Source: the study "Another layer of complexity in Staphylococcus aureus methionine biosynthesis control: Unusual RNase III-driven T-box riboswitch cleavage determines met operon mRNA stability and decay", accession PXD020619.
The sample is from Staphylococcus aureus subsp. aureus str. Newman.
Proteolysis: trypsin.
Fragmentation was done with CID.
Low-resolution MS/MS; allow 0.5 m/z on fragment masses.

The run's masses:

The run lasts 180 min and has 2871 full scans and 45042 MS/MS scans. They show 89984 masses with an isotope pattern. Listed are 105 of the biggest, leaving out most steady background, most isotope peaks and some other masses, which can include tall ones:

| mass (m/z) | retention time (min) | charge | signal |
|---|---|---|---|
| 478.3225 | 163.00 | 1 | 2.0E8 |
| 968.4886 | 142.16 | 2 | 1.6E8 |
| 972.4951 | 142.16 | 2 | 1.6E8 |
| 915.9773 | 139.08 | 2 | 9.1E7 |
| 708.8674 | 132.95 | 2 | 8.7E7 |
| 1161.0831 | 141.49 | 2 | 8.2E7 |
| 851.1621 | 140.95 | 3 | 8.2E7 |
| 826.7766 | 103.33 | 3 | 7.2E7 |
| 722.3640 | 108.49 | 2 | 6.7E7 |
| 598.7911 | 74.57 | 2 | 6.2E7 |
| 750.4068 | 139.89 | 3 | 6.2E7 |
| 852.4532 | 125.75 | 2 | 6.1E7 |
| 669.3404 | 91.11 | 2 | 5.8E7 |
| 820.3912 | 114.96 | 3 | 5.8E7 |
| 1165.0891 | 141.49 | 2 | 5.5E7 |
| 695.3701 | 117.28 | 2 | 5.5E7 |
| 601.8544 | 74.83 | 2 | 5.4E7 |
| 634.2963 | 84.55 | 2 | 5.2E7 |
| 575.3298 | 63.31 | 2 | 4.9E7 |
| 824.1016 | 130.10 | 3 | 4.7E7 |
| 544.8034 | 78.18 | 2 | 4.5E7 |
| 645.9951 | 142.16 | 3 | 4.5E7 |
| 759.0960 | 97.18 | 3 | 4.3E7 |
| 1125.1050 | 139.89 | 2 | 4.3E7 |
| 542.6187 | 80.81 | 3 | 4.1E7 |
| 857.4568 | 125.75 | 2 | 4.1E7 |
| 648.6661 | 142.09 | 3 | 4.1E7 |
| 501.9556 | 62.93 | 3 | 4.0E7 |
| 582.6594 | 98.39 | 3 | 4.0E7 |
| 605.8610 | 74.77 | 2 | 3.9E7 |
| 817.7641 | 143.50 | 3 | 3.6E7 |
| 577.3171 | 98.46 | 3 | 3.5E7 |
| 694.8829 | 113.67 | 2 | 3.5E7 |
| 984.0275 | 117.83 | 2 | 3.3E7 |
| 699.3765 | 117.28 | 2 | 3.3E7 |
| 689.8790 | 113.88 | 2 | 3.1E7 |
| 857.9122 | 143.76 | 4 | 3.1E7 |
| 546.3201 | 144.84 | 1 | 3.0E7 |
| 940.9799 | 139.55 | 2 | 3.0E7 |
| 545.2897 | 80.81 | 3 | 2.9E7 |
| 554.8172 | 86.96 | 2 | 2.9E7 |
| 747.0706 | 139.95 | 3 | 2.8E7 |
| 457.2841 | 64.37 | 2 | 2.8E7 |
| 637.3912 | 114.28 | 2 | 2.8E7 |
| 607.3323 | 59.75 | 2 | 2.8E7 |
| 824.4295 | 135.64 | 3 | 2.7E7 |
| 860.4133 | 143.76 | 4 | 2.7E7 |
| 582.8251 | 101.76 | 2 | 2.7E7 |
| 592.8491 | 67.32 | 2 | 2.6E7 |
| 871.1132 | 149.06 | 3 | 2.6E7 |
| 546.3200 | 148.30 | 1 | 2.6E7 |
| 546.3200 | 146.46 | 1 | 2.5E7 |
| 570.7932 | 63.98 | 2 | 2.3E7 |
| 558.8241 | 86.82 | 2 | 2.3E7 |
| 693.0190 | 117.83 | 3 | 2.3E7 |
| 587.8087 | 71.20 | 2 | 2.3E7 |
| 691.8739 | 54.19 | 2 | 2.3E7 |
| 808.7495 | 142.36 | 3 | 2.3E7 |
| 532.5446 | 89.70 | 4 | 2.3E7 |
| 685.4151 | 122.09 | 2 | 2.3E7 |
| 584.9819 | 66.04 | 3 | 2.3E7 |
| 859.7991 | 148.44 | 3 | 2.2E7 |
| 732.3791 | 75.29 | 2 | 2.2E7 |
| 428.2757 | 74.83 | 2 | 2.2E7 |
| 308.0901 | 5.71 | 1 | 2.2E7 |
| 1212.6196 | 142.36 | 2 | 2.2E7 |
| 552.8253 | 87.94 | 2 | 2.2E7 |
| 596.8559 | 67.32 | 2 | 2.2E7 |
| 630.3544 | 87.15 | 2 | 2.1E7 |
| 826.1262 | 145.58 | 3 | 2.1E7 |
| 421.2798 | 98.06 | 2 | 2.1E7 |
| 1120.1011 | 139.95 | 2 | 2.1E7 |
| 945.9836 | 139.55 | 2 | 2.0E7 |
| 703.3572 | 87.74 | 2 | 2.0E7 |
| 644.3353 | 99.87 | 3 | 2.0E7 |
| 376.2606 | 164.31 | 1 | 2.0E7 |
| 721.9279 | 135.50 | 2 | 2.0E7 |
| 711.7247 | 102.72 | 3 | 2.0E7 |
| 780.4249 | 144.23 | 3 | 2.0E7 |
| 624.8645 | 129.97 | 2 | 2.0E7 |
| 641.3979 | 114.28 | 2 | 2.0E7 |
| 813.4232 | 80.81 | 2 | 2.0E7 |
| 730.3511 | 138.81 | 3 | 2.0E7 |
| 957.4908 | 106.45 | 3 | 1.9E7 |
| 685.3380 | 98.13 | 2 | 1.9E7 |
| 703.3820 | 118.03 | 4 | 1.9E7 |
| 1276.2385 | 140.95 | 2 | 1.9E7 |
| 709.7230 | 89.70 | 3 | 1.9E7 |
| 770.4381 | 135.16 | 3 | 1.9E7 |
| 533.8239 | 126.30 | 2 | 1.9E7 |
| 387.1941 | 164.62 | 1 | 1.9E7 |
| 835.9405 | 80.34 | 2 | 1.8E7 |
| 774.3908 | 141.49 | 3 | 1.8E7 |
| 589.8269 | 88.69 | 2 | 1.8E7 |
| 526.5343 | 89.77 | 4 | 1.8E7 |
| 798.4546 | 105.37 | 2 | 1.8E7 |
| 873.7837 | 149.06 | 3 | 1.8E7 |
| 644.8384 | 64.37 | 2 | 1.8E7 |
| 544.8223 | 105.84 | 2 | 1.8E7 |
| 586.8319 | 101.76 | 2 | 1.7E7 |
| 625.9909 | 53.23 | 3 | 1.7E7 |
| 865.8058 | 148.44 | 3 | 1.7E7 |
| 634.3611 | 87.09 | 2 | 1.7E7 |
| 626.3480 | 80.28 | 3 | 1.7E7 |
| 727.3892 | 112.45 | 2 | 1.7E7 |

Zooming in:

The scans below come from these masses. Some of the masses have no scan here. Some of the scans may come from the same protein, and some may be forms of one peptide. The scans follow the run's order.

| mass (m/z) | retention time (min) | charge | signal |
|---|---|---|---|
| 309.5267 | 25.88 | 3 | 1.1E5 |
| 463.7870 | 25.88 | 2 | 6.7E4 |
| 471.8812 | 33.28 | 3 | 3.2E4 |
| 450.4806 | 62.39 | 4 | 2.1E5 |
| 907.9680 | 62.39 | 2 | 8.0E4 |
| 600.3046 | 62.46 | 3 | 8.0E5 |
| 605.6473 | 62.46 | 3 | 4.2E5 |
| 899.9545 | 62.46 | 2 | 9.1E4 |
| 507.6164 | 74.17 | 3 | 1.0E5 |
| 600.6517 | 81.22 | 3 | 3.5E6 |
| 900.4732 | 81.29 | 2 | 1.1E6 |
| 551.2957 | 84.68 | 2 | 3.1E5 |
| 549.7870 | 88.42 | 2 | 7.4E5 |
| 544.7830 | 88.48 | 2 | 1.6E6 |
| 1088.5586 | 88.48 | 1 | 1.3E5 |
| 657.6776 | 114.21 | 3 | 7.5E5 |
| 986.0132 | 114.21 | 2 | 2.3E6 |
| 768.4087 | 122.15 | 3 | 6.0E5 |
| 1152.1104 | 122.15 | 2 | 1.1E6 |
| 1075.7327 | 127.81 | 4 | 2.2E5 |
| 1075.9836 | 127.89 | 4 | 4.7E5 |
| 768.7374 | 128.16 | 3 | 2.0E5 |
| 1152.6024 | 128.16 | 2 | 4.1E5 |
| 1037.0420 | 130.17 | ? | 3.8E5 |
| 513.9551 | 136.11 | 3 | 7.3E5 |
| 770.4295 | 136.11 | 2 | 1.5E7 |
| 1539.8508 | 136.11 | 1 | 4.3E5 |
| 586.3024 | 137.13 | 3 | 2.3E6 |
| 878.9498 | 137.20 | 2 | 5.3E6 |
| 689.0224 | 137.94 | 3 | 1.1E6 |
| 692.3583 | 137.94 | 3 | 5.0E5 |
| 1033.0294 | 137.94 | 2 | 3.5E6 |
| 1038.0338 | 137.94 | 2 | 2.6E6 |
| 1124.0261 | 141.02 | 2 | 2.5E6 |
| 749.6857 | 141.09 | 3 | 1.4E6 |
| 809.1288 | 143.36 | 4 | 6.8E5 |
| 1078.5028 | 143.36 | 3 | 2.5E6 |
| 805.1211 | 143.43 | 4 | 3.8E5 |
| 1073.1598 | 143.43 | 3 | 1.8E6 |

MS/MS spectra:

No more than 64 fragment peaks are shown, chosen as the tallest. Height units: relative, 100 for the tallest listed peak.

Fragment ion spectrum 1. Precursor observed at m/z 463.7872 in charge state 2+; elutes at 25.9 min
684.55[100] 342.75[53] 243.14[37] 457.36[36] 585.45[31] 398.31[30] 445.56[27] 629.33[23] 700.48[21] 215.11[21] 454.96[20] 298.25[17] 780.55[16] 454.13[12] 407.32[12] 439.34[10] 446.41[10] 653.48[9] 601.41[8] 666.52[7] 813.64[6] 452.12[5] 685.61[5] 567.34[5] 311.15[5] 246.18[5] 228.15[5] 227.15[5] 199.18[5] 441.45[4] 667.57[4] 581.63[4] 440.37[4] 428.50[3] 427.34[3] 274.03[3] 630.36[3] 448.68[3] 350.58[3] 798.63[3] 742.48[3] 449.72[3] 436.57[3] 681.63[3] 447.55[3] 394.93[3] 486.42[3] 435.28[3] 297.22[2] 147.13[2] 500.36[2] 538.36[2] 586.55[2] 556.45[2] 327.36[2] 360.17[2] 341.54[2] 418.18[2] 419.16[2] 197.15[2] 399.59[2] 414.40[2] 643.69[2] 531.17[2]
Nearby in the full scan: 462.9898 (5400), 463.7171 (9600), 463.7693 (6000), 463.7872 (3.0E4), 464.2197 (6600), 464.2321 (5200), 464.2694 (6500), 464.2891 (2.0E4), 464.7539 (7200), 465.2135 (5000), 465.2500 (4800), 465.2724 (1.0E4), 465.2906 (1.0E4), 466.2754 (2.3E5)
Peptide candidates: {"LEVKPNVK": "high, 99%"}
Marked peaks:
147.13 → y1
246.18 → y2
457.36 → y4
585.45 → y5
684.55 → y6
342.75 → y6++
813.64 → y7
407.32 → y7++
243.14 → b2
780.55 → b7
439.34 → y4-H2O
666.52 → y6-H2O
398.31 → y7-H2O++
215.11 → a2
653.48 → a6
454.96 → precursor-H2O++
586.55 → y5 M+1
685.61 → y6 M+1

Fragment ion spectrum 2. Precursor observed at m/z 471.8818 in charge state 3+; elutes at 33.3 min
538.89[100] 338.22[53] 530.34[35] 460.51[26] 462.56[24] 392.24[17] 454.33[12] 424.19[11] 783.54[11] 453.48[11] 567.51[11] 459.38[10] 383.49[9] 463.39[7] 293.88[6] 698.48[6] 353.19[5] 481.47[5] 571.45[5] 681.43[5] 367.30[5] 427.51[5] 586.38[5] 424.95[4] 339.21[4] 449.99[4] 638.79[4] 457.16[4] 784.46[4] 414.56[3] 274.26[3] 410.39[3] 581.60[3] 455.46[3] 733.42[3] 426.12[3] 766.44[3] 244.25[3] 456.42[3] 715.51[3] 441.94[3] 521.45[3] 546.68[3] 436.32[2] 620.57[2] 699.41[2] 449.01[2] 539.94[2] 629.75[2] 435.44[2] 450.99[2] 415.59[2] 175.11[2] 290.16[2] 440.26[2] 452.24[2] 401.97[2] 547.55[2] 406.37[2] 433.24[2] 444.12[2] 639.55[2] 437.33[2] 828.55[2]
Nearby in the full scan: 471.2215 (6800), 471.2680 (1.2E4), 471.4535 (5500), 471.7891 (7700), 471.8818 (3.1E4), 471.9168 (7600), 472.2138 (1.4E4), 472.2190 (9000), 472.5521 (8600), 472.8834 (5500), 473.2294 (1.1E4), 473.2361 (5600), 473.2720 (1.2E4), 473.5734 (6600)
Peptide candidates: {"HRYEFNNDYR": "high, 99%"}
Marked peaks:
175.11 → y1
338.22 → y2
453.48 → y3
567.51 → y4
681.43 → y5
828.55 → y6
586.38 → b4
733.42 → b5
367.30 → b5++
424.19 → b6++
481.47 → b7++
538.89 → b8++

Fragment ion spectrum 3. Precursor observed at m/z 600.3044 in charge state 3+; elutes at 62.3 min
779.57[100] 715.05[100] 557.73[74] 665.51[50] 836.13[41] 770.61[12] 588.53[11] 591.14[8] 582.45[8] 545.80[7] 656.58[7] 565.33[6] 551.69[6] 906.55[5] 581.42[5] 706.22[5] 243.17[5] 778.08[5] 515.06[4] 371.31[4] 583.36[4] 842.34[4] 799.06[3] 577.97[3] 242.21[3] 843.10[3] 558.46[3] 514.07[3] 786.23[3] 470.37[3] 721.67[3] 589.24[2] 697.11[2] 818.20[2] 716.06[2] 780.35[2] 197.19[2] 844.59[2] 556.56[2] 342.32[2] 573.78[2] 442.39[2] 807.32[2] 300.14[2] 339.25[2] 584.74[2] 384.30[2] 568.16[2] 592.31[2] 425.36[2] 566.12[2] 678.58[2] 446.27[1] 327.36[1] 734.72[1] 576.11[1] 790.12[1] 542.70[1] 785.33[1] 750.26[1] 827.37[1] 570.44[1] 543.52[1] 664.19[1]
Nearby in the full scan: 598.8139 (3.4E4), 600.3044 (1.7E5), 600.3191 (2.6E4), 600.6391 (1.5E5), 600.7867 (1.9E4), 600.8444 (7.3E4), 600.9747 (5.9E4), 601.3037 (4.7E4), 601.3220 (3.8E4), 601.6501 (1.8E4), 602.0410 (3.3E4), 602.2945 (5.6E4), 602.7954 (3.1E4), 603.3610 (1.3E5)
Peptide candidates: {"GALEVEATHINEEMKK": "high, 99%"}
Marked peaks:
515.06 → y8++
565.33 → y9++
665.51 → y11++
715.05 → y12++
779.57 → y13++
836.13 → y14++
557.73 → y14+++
242.21 → b3
371.31 → b4
470.37 → b5
770.61 → y13-H2O++

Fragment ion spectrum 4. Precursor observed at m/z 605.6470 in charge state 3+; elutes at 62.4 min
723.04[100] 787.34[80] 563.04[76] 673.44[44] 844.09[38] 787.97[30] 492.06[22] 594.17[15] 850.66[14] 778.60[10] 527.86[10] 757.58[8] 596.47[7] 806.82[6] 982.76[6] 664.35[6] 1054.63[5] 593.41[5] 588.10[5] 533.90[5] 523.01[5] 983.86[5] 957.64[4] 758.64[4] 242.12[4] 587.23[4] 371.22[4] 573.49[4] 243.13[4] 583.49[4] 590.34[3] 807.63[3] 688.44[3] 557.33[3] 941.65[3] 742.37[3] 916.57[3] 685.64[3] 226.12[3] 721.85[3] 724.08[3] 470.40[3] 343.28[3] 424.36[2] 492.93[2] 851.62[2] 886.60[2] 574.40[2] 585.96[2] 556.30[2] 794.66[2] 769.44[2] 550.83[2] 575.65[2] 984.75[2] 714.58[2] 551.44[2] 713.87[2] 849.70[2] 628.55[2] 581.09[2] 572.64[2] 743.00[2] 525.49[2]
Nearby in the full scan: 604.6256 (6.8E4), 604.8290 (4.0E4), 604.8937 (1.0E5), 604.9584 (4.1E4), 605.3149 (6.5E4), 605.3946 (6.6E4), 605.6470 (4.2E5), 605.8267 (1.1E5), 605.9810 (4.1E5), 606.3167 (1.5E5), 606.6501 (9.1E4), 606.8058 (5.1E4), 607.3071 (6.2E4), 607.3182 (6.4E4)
Compared with scan 3, this peptide measures about 16.03 Da heavier. The peaks in common include scan 3's b3, b4 and b5. Shifted by that mass, divided by the ion's charge: that scan's y8++ to 523.01, y9++ to 573.49, y11++ to 673.44, y12++ to 723.04, y13++ to 787.34.
Peptide candidates: {"GALEVEATHINEEMK[+8.0142]K[+8.0142]": "high, 99%"}
Marked peaks:
523.01 → y8++
573.49 → y9++
673.44 → y11++
723.04 → y12++
787.34 → y13++
844.09 → y14++
563.04 → y14+++
242.12 → b3
371.22 → b4
470.40 → b5
778.60 → y13-H2O++

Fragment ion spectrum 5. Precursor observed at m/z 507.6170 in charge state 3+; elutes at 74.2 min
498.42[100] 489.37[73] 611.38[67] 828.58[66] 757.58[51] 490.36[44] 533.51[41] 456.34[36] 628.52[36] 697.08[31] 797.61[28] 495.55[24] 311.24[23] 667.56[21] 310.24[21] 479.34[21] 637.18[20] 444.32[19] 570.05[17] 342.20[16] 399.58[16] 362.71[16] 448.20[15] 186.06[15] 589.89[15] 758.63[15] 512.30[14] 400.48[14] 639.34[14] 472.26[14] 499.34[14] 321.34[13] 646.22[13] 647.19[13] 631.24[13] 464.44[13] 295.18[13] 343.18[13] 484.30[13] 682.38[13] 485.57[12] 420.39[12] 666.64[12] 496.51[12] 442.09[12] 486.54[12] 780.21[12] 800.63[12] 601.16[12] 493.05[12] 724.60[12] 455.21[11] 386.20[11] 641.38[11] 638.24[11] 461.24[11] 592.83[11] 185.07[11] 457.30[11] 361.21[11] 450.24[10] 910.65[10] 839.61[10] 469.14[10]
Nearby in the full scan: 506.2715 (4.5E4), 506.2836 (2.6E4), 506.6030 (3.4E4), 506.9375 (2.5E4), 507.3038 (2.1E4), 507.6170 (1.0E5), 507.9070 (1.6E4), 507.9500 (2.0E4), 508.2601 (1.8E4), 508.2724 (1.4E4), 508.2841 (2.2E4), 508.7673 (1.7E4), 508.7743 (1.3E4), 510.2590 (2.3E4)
Peptide candidates: {"KDVLPEDIVDIHK": "high, 99%"}
Marked peaks:
512.30 → y4
611.38 → y5
724.60 → y6
362.71 → y6++
839.61 → y7
420.39 → y7++
533.51 → y9++
589.89 → y10++
639.34 → y11++
697.08 → y12++
456.34 → b4
682.38 → b6
399.58 → b7++
910.65 → b8
457.30 → b4 M+1

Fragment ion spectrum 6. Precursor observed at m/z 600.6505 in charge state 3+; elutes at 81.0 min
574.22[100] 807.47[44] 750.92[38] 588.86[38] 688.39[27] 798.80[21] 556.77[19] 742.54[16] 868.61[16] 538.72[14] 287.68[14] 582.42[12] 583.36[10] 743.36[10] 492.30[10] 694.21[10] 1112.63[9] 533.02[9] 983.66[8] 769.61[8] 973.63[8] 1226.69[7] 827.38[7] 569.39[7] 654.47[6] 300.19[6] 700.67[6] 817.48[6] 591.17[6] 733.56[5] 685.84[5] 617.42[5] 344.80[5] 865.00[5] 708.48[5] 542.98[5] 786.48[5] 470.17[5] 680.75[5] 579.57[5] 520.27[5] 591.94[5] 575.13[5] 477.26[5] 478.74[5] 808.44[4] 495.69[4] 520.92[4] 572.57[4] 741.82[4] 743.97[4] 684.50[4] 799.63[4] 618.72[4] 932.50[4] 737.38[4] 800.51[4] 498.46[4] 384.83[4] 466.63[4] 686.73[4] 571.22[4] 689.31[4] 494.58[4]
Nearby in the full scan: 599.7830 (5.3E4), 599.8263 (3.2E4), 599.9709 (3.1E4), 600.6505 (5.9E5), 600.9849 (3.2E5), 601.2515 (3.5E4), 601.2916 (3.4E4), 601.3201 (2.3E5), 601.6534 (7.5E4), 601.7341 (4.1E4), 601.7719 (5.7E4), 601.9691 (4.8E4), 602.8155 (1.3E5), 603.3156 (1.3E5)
Peptide candidates: {"ADILKLDVDENPSTAAK": "high, 99%"}
Marked peaks:
477.26 → y5
287.68 → y6++
688.39 → y7
817.48 → y8
932.50 → y9
694.21 → y13++
750.92 → y14++
807.47 → y15++
538.72 → y15+++
865.00 → y16++
300.19 → b3
654.47 → b6
769.61 → b7
868.61 → b8
983.66 → b9
492.30 → b9++
1112.63 → b10
556.77 → b10++
1226.69 → b11
533.02 → y15-H2O+++ or y15-NH3+++
574.22 → y6 or y11++
689.31 → y7 M+1

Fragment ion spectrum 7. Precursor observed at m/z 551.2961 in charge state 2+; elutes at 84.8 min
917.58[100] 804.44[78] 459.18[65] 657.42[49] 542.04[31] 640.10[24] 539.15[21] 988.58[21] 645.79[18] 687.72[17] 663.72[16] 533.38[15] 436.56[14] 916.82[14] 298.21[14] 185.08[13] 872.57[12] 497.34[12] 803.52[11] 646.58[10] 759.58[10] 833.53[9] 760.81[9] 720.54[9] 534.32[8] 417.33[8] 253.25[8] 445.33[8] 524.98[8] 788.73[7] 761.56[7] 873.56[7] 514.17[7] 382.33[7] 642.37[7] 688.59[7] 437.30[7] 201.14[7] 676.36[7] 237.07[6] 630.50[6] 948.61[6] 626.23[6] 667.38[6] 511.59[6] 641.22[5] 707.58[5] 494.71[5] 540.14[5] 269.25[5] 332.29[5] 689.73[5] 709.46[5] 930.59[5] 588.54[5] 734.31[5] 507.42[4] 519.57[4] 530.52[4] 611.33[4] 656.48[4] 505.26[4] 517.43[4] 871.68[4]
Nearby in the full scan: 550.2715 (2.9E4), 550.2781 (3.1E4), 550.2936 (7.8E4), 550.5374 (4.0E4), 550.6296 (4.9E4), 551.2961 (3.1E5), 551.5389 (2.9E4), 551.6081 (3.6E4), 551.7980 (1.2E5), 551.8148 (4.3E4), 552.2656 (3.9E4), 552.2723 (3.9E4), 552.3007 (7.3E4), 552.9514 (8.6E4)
Peptide candidates: {"IALFC[+57.0215]DINK[+8.0142]": "high, 99%"}
Marked peaks:
269.25 → y2
382.33 → y3
497.34 → y4
657.42 → y5
804.44 → y6
917.58 → y7
459.18 → y7++
988.58 → y8
185.08 → b2
298.21 → b3
445.33 → b4
720.54 → b6
833.53 → b7
930.59 → b8-NH3
417.33 → a4
542.04 → precursor-H2O++

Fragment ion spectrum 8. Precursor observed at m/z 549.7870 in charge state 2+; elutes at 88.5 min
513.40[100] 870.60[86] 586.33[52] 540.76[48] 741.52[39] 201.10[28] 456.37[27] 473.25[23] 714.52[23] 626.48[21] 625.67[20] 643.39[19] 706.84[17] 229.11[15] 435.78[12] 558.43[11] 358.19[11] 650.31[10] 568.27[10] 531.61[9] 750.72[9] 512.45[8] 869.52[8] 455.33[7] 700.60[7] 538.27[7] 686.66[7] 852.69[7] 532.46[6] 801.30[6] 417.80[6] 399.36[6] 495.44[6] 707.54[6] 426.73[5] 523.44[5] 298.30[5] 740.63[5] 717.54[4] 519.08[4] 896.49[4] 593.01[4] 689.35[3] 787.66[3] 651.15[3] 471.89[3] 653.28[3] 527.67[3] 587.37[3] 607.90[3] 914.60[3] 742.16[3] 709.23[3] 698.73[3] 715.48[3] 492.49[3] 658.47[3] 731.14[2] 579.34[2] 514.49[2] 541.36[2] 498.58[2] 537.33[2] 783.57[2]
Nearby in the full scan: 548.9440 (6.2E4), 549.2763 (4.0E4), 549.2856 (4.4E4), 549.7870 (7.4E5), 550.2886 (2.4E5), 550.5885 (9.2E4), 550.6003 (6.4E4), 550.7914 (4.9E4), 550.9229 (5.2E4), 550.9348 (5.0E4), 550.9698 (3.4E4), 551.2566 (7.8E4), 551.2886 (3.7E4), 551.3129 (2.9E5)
Peptide candidates: {"DIEDLGGTLR[+10.0083]": "high, 99%"}
Marked peaks:
298.30 → y2
399.36 → y3
456.37 → y4
513.40 → y5
626.48 → y6
741.52 → y7
870.60 → y8
435.78 → y8++
229.11 → b2
358.19 → b3
473.25 → b4
586.33 → b5
643.39 → b6
914.60 → b9
495.44 → y5-H2O
455.33 → b4-H2O
568.27 → b5-H2O
896.49 → b9-H2O
201.10 → a2
540.76 → precursor-H2O++
514.49 → y5 M+1
587.37 → b5 M+1

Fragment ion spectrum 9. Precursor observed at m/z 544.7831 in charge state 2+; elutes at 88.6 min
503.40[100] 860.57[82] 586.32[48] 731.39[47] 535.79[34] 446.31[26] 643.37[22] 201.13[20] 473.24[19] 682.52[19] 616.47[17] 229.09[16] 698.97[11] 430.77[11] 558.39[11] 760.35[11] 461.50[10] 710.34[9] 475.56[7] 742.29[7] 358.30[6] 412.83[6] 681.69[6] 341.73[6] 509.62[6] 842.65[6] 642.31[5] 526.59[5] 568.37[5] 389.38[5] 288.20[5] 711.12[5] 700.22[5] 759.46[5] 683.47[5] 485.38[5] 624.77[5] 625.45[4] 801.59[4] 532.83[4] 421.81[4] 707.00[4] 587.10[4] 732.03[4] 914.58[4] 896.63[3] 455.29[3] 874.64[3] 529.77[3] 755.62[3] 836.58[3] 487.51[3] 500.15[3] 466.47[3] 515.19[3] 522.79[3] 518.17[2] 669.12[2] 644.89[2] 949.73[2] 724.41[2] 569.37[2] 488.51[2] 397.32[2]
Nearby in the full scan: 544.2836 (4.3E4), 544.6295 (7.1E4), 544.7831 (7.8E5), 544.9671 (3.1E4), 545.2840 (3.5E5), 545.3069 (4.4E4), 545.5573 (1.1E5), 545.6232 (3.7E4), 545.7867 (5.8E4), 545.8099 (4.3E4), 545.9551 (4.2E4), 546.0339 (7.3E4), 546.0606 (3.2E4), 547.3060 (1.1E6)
Compared with scan 8, the neutral mass is about 10.01 Da lighter. Shared peaks include that scan's b2, b3, b4, b5, b6 and b9. Moved by the same mass: scan 8's y2 to 288.20, y3 to 389.38, y4 to 446.31, y5 to 503.40, y6 to 616.47.
Peptide candidates: {"DIEDLGGTLR": "high, 99%"}
Marked peaks:
288.20 → y2
389.38 → y3
446.31 → y4
503.40 → y5
616.47 → y6
731.39 → y7
860.57 → y8
430.77 → y8++
229.09 → b2
358.30 → b3
473.24 → b4
586.32 → b5
643.37 → b6
914.58 → b9
485.38 → y5-H2O
455.29 → b4-H2O
568.37 → b5-H2O
201.13 → a2
558.39 → a5
535.79 → precursor-H2O++
569.37 → b5-H2O M+1

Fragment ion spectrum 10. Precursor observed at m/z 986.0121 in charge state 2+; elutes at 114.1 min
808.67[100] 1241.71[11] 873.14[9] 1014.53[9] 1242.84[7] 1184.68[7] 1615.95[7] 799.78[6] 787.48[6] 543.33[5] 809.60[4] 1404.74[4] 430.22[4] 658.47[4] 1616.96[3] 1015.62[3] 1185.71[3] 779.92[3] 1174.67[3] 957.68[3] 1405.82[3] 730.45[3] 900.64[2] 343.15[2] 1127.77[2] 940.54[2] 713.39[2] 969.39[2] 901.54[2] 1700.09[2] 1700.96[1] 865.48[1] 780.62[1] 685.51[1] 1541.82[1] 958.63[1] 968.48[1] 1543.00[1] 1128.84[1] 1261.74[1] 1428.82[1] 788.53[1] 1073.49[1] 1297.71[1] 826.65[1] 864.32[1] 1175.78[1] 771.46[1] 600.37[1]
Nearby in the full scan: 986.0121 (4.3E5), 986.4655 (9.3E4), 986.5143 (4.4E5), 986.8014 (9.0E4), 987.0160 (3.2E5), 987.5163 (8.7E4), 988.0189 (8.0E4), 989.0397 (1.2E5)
Peptide candidates: {"LLEPNYGGINLEDISAPR": "high, 99%"}
Marked peaks:
343.15 → y3
430.22 → y4
543.33 → y5
658.47 → y6
900.64 → y8
1014.53 → y9
1241.71 → y12
1404.74 → y13
1615.95 → y15
808.67 → y15++
873.14 → y16++
730.45 → b6
957.68 → b9
1541.82 → b14
901.54 → y8 M+1
958.63 → b9 M+1
1015.62 → y9 M+1
1242.84 → y12 M+1
1405.82 → y13 M+1
1543.00 → b14 M+1
1616.96 → y15 M+1

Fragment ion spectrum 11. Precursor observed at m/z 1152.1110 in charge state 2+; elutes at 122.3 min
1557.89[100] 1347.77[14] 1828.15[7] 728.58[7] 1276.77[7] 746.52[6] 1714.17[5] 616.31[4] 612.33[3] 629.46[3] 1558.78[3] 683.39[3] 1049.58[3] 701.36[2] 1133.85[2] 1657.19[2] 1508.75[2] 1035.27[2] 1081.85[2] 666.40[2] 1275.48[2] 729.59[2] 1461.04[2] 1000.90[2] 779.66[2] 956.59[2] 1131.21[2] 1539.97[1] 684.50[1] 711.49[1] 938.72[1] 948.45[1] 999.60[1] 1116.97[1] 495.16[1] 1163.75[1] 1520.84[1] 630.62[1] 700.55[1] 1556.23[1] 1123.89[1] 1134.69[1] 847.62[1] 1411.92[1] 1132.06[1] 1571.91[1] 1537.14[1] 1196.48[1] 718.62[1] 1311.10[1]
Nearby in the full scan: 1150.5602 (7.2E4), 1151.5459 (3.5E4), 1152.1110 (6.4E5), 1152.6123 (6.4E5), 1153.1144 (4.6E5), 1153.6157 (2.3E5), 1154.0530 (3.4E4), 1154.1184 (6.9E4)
Peptide candidates: {"SFAGINGVPIALNTTDTEEIIK": "high, 99%"}
Marked peaks:
1049.58 → y9
1276.77 → y11
1347.77 → y12
1557.89 → y14
1657.19 → y15
1714.17 → y16
1828.15 → y17
1035.27 → y20++
746.52 → b8
629.46 → b7-H2O
728.58 → b8-H2O
630.62 → b7-H2O M+1
1558.78 → y14 M+1

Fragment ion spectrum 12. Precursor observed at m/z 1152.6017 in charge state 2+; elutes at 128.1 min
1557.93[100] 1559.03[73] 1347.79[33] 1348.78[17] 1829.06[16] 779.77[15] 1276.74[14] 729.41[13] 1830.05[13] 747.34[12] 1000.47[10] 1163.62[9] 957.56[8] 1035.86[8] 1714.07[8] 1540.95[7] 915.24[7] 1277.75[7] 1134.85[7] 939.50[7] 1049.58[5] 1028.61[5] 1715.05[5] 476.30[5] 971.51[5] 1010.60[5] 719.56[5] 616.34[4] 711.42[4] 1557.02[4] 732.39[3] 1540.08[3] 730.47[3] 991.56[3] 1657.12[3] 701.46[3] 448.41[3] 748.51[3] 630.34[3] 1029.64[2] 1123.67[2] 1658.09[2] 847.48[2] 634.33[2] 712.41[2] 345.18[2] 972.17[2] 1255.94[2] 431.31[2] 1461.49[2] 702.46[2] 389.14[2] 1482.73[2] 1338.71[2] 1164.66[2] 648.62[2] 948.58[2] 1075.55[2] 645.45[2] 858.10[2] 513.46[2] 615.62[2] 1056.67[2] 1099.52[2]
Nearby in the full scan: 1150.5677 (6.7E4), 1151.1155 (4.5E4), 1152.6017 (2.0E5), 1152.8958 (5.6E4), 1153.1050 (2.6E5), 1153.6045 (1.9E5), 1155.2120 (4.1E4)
Relative to scan 11, this peptide measures about 0.98 Da heavier. The peaks in common include scan 11's y9, y11, y12, y14, y15 and y16.
Peptide candidates: {"SFAGIN[+0.9840]GVPIALNTTDTEEIIK": "fairly high, 90%"}
Marked peaks:
732.39 → y6
847.48 → y7
948.58 → y8
1049.58 → y9
1163.62 → y10
1276.74 → y11
1347.79 → y12
1557.93 → y14
779.77 → y14++
1657.12 → y15
1714.07 → y16
1829.06 → y17
915.24 → y17++
971.51 → y18++
1035.86 → y20++
476.30 → b5
747.34 → b8
957.56 → b10
1028.61 → b11
1540.95 → y14-NH3
345.18 → b4-H2O
630.34 → b7-H2O
729.41 → b8-H2O
939.50 → b10-H2O
1010.60 → b11-H2O
1123.67 → b12-H2O
1338.71 → b14-H2O
448.41 → a5
719.56 → a8
1000.47 → y19++ or a11
748.51 → b8 M+1
1029.64 → b11 M+1
1164.66 → y10 M+1
1277.75 → y11 M+1
1348.78 → y12 M+1
1559.03 → y14 M+1
1658.09 → y15 M+1
1715.05 → y16 M+1
1830.05 → y17 M+1

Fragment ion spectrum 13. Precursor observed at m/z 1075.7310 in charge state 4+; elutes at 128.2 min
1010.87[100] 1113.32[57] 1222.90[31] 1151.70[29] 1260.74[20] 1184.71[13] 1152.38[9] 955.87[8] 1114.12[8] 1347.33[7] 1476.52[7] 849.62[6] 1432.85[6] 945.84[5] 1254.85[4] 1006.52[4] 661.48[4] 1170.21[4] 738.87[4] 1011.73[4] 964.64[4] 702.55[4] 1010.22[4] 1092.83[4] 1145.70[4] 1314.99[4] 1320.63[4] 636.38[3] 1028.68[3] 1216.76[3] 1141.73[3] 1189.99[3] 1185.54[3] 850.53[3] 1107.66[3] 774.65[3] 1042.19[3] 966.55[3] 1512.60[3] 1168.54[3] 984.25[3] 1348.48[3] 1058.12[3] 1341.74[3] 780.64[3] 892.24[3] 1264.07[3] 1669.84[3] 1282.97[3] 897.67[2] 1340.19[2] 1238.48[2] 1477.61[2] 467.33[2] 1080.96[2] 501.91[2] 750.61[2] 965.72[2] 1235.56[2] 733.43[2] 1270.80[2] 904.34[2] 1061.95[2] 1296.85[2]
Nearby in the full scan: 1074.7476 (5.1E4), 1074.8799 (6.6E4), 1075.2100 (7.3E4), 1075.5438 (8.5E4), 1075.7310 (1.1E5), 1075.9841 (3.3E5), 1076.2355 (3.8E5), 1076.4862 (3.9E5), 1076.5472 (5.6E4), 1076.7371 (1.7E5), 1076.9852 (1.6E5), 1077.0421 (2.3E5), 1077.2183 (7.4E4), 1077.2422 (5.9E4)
Peptide candidates: {"FDPYLNVDPGTMSPYQHGEVFVTDDGAETDLDLGHYER": "fairly high, 90%"}
Marked peaks:
467.33 → y3
661.48 → y5
774.65 → y6
501.91 → y8++
1113.32 → y30+++
636.38 → b5
750.61 → b6
849.62 → b7
964.64 → b8
1010.87 → b18++
733.43 → b6-NH3
850.53 → b7 M+1
965.72 → b8 M+1

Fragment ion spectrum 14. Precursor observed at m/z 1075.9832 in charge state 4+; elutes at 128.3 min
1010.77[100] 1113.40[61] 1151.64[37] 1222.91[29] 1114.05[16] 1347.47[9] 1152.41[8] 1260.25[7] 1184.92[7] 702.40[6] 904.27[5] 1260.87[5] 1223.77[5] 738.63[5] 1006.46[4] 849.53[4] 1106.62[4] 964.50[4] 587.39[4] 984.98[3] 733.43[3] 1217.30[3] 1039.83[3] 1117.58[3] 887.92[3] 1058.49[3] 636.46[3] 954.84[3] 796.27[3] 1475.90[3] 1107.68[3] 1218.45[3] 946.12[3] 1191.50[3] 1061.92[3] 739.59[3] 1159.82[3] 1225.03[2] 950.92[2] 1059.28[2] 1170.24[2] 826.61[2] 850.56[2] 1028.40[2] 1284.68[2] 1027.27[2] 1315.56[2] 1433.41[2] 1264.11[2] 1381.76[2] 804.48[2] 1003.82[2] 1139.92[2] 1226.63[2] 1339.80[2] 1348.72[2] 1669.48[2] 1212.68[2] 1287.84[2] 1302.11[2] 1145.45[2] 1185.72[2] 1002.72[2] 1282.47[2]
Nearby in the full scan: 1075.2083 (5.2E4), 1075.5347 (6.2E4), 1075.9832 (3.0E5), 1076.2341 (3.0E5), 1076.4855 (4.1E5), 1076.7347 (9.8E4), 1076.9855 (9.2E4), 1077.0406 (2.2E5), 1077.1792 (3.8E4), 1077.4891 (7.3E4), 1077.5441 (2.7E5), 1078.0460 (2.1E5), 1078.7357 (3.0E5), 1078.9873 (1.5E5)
Peptide candidates: {"FDPYLNVDPGTMSPYQHGEVFVTDDGAETDLDLGHYER at M+1": "fairly high, 90%"}
Marked peaks:
1002.72 → y8
1117.58 → y9
1347.47 → y11
1302.11 → y23++
1151.64 → y31+++
636.46 → b5
849.53 → b7
964.50 → b8
1010.77 → b18++
733.43 → b6-NH3
850.56 → b7 M+1

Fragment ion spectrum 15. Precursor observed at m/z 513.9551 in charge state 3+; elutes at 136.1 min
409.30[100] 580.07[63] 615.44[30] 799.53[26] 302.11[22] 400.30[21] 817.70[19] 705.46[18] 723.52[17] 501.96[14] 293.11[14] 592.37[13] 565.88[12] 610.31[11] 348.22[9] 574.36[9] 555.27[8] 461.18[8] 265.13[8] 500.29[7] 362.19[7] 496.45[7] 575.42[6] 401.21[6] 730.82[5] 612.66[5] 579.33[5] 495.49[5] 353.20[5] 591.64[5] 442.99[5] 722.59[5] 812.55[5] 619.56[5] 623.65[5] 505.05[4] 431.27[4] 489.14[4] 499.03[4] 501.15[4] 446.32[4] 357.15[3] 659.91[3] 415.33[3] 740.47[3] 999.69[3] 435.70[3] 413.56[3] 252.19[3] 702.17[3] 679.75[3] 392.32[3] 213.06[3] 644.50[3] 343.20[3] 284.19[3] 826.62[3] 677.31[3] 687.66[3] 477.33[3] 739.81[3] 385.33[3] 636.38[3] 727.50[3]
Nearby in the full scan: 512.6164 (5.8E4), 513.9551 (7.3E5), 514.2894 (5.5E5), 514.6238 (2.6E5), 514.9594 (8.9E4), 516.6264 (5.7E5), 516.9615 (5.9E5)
Peptide candidates: {"YEVMSIPTLIVFK": "fairly high, 90%"}
Marked peaks:
619.56 → y5
817.70 → y7
409.30 → y7++
293.11 → b2
392.32 → b3
610.31 → b5
723.52 → b6
574.36 → b10++
799.53 → y7-H2O
400.30 → y7-H2O++
592.37 → b5-H2O
705.46 → b6-H2O
265.13 → a2

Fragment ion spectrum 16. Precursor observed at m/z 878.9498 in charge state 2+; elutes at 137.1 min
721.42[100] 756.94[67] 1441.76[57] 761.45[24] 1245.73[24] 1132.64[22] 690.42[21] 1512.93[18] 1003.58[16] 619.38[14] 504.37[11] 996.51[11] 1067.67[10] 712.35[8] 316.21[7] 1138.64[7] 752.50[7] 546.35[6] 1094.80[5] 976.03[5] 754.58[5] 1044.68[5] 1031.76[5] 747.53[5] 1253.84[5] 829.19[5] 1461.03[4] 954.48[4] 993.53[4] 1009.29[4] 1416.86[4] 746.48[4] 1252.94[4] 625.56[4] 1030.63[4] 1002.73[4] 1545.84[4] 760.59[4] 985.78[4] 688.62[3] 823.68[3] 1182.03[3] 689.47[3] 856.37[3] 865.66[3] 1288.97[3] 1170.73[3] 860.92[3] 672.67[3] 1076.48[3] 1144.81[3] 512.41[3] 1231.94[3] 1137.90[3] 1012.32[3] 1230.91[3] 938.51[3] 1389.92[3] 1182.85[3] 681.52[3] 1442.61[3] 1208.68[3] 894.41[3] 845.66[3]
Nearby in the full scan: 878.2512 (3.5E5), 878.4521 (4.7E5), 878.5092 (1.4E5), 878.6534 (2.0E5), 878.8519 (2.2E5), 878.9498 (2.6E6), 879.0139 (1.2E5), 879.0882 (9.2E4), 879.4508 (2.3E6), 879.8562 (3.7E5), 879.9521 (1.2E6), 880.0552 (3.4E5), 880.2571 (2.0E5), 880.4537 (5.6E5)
Peptide candidates: {"MIAPVLEELAADYEGK[+8.0142]": "high, 99%"}
Marked peaks:
504.37 → y4
619.38 → y5
690.42 → y6
761.45 → y7
1003.58 → y9
1132.64 → y10
1245.73 → y11
1441.76 → y13
721.42 → y13++
1512.93 → y14
756.94 → y14++
316.21 → b3
512.41 → b5
625.56 → b6
754.58 → b7
996.51 → b9
1067.67 → b10
1138.64 → b11
1253.84 → b12
1416.86 → b13
1545.84 → b14
865.66 → b8-H2O
1442.61 → y13 M+1

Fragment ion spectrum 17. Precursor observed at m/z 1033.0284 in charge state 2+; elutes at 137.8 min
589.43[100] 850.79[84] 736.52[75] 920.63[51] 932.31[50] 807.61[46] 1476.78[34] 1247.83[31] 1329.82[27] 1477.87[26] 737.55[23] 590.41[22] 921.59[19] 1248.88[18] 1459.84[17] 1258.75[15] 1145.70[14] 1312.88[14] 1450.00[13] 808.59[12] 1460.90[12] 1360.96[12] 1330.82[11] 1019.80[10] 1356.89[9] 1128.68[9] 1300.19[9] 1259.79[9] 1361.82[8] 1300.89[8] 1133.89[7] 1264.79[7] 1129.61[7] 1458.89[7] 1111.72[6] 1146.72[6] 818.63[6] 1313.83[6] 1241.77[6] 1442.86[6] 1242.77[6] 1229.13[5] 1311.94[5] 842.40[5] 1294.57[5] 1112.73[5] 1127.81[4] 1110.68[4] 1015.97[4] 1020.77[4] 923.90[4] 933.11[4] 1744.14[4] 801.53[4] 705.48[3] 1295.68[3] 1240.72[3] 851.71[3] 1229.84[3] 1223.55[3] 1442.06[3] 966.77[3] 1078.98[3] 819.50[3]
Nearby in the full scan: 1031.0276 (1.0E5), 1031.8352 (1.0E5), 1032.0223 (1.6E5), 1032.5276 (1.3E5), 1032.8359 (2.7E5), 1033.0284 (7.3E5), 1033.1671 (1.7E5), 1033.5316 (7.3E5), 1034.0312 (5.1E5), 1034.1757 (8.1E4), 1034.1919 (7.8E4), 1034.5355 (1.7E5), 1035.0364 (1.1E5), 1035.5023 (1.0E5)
Peptide candidates: {"SDYPNQINNVLAFPGIFR": "high, 99%"}
Marked peaks:
589.43 → y5
736.52 → y6
807.61 → y7
920.63 → y8
1019.80 → y9
1133.89 → y10
1247.83 → y11
1360.96 → y12
850.79 → y15++
932.31 → y16++
705.48 → b6
818.63 → b7
1145.70 → b10
1258.75 → b11
1329.82 → b12
1476.78 → b13
1744.14 → b16
1229.84 → y11-H2O
801.53 → b7-NH3
1128.68 → b10-NH3
1240.72 → b11-H2O
1241.77 → b11-NH3
1312.88 → b12-NH3
1458.89 → b13-H2O
1459.84 → b13-NH3
590.41 → y5 M+1
737.55 → y6 M+1
808.59 → y7 M+1
819.50 → b7 M+1
921.59 → y8 M+1
1020.77 → y9 M+1
1129.61 → b10-NH3 M+1
1146.72 → b10 M+1
1242.77 → b11-NH3 M+1
1248.88 → y11 M+1
1259.79 → b11 M+1
1313.83 → b12-NH3 M+1
1330.82 → b12 M+1
1361.82 → y12 M+1
1460.90 → b13-NH3 M+1
1477.87 → b13 M+1

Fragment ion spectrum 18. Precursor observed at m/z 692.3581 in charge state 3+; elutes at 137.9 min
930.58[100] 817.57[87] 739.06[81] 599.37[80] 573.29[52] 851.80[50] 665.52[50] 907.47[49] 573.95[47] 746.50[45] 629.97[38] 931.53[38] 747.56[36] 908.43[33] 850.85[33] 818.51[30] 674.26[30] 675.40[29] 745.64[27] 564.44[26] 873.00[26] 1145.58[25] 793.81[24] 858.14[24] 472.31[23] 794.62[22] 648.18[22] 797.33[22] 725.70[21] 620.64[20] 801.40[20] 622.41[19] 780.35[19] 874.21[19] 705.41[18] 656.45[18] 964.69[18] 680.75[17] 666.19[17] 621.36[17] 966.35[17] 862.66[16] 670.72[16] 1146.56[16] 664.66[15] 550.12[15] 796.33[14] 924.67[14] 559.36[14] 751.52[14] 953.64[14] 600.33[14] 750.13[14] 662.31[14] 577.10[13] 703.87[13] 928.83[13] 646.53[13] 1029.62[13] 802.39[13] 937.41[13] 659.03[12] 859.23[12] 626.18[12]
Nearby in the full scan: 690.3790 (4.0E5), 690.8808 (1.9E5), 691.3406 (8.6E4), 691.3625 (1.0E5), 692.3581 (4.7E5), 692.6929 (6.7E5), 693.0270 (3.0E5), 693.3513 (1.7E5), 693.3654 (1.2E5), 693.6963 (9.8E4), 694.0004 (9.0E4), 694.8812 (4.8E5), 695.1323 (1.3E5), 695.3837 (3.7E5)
Against scan 17, this peptide measures about 10.01 Da heavier. The peaks in common include that scan's b6 and b10. Moved by the same mass: that scan's y5 to 599.37, y6 to 746.50, y7 to 817.57, y8 to 930.58, y9 to 1029.62.
Peptide candidates: {"SDYPNQINNVLAFPGIFR[+10.0083]": "high, 99%"}
Marked peaks:
599.37 → y5
746.50 → y6
817.57 → y7
930.58 → y8
1029.62 → y9
750.13 → y13++
705.41 → b6
1145.58 → b10
573.29 → b10++
665.52 → b12++
739.06 → b13++
801.40 → b7-NH3
600.33 → y5 M+1
802.39 → b7-NH3 M+1
931.53 → y8 M+1
1146.56 → b10 M+1

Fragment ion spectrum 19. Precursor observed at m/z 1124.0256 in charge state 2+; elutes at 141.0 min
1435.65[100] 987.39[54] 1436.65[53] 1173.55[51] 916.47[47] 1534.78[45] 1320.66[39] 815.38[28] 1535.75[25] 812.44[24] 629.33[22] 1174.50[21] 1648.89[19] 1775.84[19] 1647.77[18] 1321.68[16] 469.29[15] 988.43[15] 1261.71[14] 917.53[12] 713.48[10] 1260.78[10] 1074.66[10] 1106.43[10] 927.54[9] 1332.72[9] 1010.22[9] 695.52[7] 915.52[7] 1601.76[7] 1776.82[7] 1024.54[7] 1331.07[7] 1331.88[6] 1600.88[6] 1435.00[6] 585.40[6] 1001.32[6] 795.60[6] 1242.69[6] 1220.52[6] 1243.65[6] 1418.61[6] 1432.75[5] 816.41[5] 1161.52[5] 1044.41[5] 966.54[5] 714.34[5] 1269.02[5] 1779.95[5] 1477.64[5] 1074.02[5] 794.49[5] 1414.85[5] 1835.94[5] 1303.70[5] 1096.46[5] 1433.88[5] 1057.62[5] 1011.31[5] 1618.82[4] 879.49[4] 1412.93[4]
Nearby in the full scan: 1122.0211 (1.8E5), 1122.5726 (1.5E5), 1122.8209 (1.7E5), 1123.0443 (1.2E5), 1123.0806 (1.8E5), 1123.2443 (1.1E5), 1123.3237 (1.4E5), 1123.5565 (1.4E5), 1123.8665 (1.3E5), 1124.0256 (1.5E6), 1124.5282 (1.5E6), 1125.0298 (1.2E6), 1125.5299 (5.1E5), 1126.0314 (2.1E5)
Peptide candidates: {"VESGVQLVDFWATWC[+57.0215]GPC[+57.0215]K[+8.0142]": "high, 99%"}
Marked peaks:
469.29 → y4
629.33 → y5
815.38 → y6
916.47 → y7
987.39 → y8
1173.55 → y9
1320.66 → y10
1435.65 → y11
1534.78 → y12
1647.77 → y13
1775.84 → y14
966.54 → y16++
1010.22 → y17++
713.48 → b7
812.44 → b8
927.54 → b9
1260.78 → b11
1432.75 → b13
1618.82 → b14
1835.94 → b16
1418.61 → y11-NH3
879.49 → y14-H2O++
695.52 → b7-H2O
794.49 → b8-H2O
795.60 → b8-NH3
1057.62 → b10-NH3
1242.69 → b11-H2O
1414.85 → b13-H2O
1600.88 → b14-H2O
1601.76 → b14-NH3
1074.66 → b10 or y18++
714.34 → b7 M+1
816.41 → y6 M+1
917.53 → y7 M+1
988.43 → y8 M+1
1174.50 → y9 M+1
1321.68 → y10 M+1
1433.88 → b13 M+1
1436.65 → y11 M+1
1535.75 → y12 M+1
1648.89 → y13 M+1
1776.82 → y14 M+1

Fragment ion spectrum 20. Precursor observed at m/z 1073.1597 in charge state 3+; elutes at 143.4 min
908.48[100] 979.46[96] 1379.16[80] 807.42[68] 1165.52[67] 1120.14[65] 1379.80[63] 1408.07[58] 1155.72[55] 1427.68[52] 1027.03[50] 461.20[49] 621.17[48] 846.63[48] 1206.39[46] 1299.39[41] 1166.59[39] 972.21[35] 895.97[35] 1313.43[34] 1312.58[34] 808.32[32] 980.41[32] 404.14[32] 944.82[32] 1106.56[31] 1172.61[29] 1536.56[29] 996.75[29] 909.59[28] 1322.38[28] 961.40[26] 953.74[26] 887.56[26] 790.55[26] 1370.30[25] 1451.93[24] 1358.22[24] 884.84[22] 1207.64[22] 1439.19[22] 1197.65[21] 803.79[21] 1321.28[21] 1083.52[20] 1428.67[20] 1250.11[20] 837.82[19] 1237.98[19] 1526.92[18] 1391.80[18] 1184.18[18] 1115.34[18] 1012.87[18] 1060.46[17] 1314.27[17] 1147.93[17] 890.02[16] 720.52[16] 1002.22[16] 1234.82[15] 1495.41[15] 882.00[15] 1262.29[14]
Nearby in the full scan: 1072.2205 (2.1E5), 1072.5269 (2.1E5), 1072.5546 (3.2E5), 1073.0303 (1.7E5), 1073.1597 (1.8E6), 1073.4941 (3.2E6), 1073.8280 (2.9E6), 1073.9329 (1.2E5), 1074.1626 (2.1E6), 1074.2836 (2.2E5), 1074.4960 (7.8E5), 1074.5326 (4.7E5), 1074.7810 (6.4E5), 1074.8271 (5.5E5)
Peptide candidates: {"VTDADFDSKVESGVQLVDFWATWC[+57.0215]GPC[+57.0215]K": "high, 99%"}
Marked peaks:
404.14 → y3
461.20 → y4
621.17 → y5
807.42 → y6
908.48 → y7
1165.52 → y9
1312.58 → y10
1427.68 → y11
884.84 → y14++
1184.18 → y20++
1451.93 → y25++
846.63 → b16++
895.97 → b17++
1027.03 → b19++
1155.72 → b21++
1206.39 → b22++
1299.39 → b23++
1379.16 → b24++
1408.07 → b25++
1536.56 → b27++
1060.46 → b10-H2O
1370.30 → b24-H2O++
944.82 → y24+++ or b18-H2O++
953.74 → b18++ or y16-H2O++
961.40 → y8-H2O or b9-H2O
979.46 → y8 or b9
1120.14 → y19++ or b20++
808.32 → y6 M+1
909.59 → y7 M+1
1166.59 → y9 M+1
1313.43 → y10 M+1
1428.67 → y11 M+1

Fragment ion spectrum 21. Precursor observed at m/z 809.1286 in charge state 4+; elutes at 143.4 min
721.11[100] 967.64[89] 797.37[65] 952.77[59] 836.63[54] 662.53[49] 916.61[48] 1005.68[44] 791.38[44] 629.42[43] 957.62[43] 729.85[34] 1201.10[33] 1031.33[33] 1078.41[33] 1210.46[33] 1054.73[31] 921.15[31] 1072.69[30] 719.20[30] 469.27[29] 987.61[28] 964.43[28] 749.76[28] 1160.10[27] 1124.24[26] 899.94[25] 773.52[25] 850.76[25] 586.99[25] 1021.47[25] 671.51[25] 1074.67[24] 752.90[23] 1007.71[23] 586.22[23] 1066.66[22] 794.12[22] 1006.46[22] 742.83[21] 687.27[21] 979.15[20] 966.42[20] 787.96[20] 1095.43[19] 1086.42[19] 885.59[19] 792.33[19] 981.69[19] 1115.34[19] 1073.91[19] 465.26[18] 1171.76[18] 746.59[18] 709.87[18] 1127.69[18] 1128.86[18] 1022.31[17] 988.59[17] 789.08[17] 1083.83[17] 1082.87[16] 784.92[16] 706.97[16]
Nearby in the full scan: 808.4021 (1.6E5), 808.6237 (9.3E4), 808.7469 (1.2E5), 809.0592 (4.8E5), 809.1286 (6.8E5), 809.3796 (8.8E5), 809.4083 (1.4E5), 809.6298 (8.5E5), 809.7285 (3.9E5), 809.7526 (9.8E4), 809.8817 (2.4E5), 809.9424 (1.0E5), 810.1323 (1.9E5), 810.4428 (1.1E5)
Against scan 19, this peptide measures about 986.45 Da heavier. The peaks in common include that scan's y4, y5 and y7.
Peptide candidates: {"VTDADFDSK[+8.0142]VESGVQLVDFWATWC[+57.0215]GPC[+57.0215]K[+8.0142]": "high, 99%"}
Marked peaks:
469.27 → y4
629.42 → y5
916.61 → y7
1074.67 → y18++
729.85 → b14++
794.12 → b15++
850.76 → b16++
899.94 → b17++
957.62 → b18++
1031.33 → b19++
1210.46 → b22++
797.37 → y6-H2O
987.61 → y8 or b9
1115.34 → b20-H2O++ or y19-H2O++
1124.24 → y19++ or b20++

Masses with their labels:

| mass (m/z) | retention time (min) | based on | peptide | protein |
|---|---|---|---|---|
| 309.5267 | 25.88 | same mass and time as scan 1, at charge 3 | LEVKPNVK | maeB |
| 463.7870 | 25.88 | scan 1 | LEVKPNVK | maeB |
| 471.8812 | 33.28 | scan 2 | HRYEFNNDYR | pyrG |
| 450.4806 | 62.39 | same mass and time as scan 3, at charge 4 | GALEVEATHINEEMKK | maeB |
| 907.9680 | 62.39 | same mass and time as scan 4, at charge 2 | GALEVEATHINEEMK[+8.0142]K[+8.0142] | maeB |
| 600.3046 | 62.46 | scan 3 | GALEVEATHINEEMKK | maeB |
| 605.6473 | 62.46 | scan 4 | GALEVEATHINEEMK[+8.0142]K[+8.0142] | maeB |
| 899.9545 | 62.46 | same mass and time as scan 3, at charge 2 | GALEVEATHINEEMKK | maeB |
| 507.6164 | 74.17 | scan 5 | KDVLPEDIVDIHK | rsbU |
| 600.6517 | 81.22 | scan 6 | ADILKLDVDENPSTAAK | trxA |
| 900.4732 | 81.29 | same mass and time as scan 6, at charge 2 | ADILKLDVDENPSTAAK | trxA |
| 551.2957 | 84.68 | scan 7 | IALFC[+57.0215]DINK[+8.0142] | pyrG |
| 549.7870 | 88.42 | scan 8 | DIEDLGGTLR[+10.0083] | pyrG |
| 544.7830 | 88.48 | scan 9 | DIEDLGGTLR | pyrG |
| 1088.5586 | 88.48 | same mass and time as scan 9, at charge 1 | DIEDLGGTLR | pyrG |
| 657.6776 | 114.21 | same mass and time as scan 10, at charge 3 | LLEPNYGGINLEDISAPR | maeB |
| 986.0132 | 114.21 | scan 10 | LLEPNYGGINLEDISAPR | maeB |
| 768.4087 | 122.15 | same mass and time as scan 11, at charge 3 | SFAGINGVPIALNTTDTEEIIK | maeB |
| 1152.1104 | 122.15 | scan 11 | SFAGINGVPIALNTTDTEEIIK | maeB |
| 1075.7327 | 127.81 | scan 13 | FDPYLNVDPGTMSPYQHGEVFVTDDGAETDLDLGHYER | pyrG |
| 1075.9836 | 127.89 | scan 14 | FDPYLNVDPGTMSPYQHGEVFVTDDGAETDLDLGHYER at M+1 | pyrG |
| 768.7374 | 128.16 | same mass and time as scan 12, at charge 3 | SFAGIN[+0.9840]GVPIALNTTDTEEIIK | maeB |
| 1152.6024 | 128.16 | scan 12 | SFAGIN[+0.9840]GVPIALNTTDTEEIIK | maeB |
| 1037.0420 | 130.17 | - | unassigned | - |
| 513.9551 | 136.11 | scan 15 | YEVMSIPTLIVFK | trxA |
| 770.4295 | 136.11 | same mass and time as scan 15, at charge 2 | YEVMSIPTLIVFK | trxA |
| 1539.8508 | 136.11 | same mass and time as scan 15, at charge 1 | YEVMSIPTLIVFK | trxA |
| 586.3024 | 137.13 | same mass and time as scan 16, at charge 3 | MIAPVLEELAADYEGK[+8.0142] | trxA |
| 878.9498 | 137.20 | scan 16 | MIAPVLEELAADYEGK[+8.0142] | trxA |
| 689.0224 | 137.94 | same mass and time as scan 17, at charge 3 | SDYPNQINNVLAFPGIFR | maeB |
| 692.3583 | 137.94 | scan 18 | SDYPNQINNVLAFPGIFR[+10.0083] | maeB |
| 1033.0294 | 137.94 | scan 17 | SDYPNQINNVLAFPGIFR | maeB |
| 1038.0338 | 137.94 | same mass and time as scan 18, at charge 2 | SDYPNQINNVLAFPGIFR[+10.0083] | maeB |
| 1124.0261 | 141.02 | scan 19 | VESGVQLVDFWATWC[+57.0215]GPC[+57.0215]K[+8.0142] | trxA |
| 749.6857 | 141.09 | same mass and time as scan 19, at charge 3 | VESGVQLVDFWATWC[+57.0215]GPC[+57.0215]K[+8.0142] | trxA |
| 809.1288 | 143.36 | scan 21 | VTDADFDSK[+8.0142]VESGVQLVDFWATWC[+57.0215]GPC[+57.0215]K[+8.0142] | trxA |
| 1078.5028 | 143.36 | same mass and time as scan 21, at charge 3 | VTDADFDSK[+8.0142]VESGVQLVDFWATWC[+57.0215]GPC[+57.0215]K[+8.0142] | trxA |
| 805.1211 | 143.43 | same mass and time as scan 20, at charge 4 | VTDADFDSKVESGVQLVDFWATWC[+57.0215]GPC[+57.0215]K | trxA |
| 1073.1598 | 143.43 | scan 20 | VTDADFDSKVESGVQLVDFWATWC[+57.0215]GPC[+57.0215]K | trxA |

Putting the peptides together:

- Scans 1, 3, 4, 10, 11, 12, 17 and 18: 5 peptides of NADP-dependent malic enzyme, malate dehydrogenase (maeB, A0A0H3K8Z1). These scans cover residues 18-25, 97-118, 122-139 and 309-342 of its 409 residues.
- Scans 2, 7, 8, 9, 13 and 14: 4 peptides of CTP synthase (pyrG, A6QIX1). These scans cover residues 40-77, 225-233, 424-433 and 462-471 of its 536 residues.
- Scans 6, 15, 16, 19, 20 and 21: 5 peptides of Thioredoxin (trxA, P0A0K6). These scans cover residues 6-79 of its 104 residues.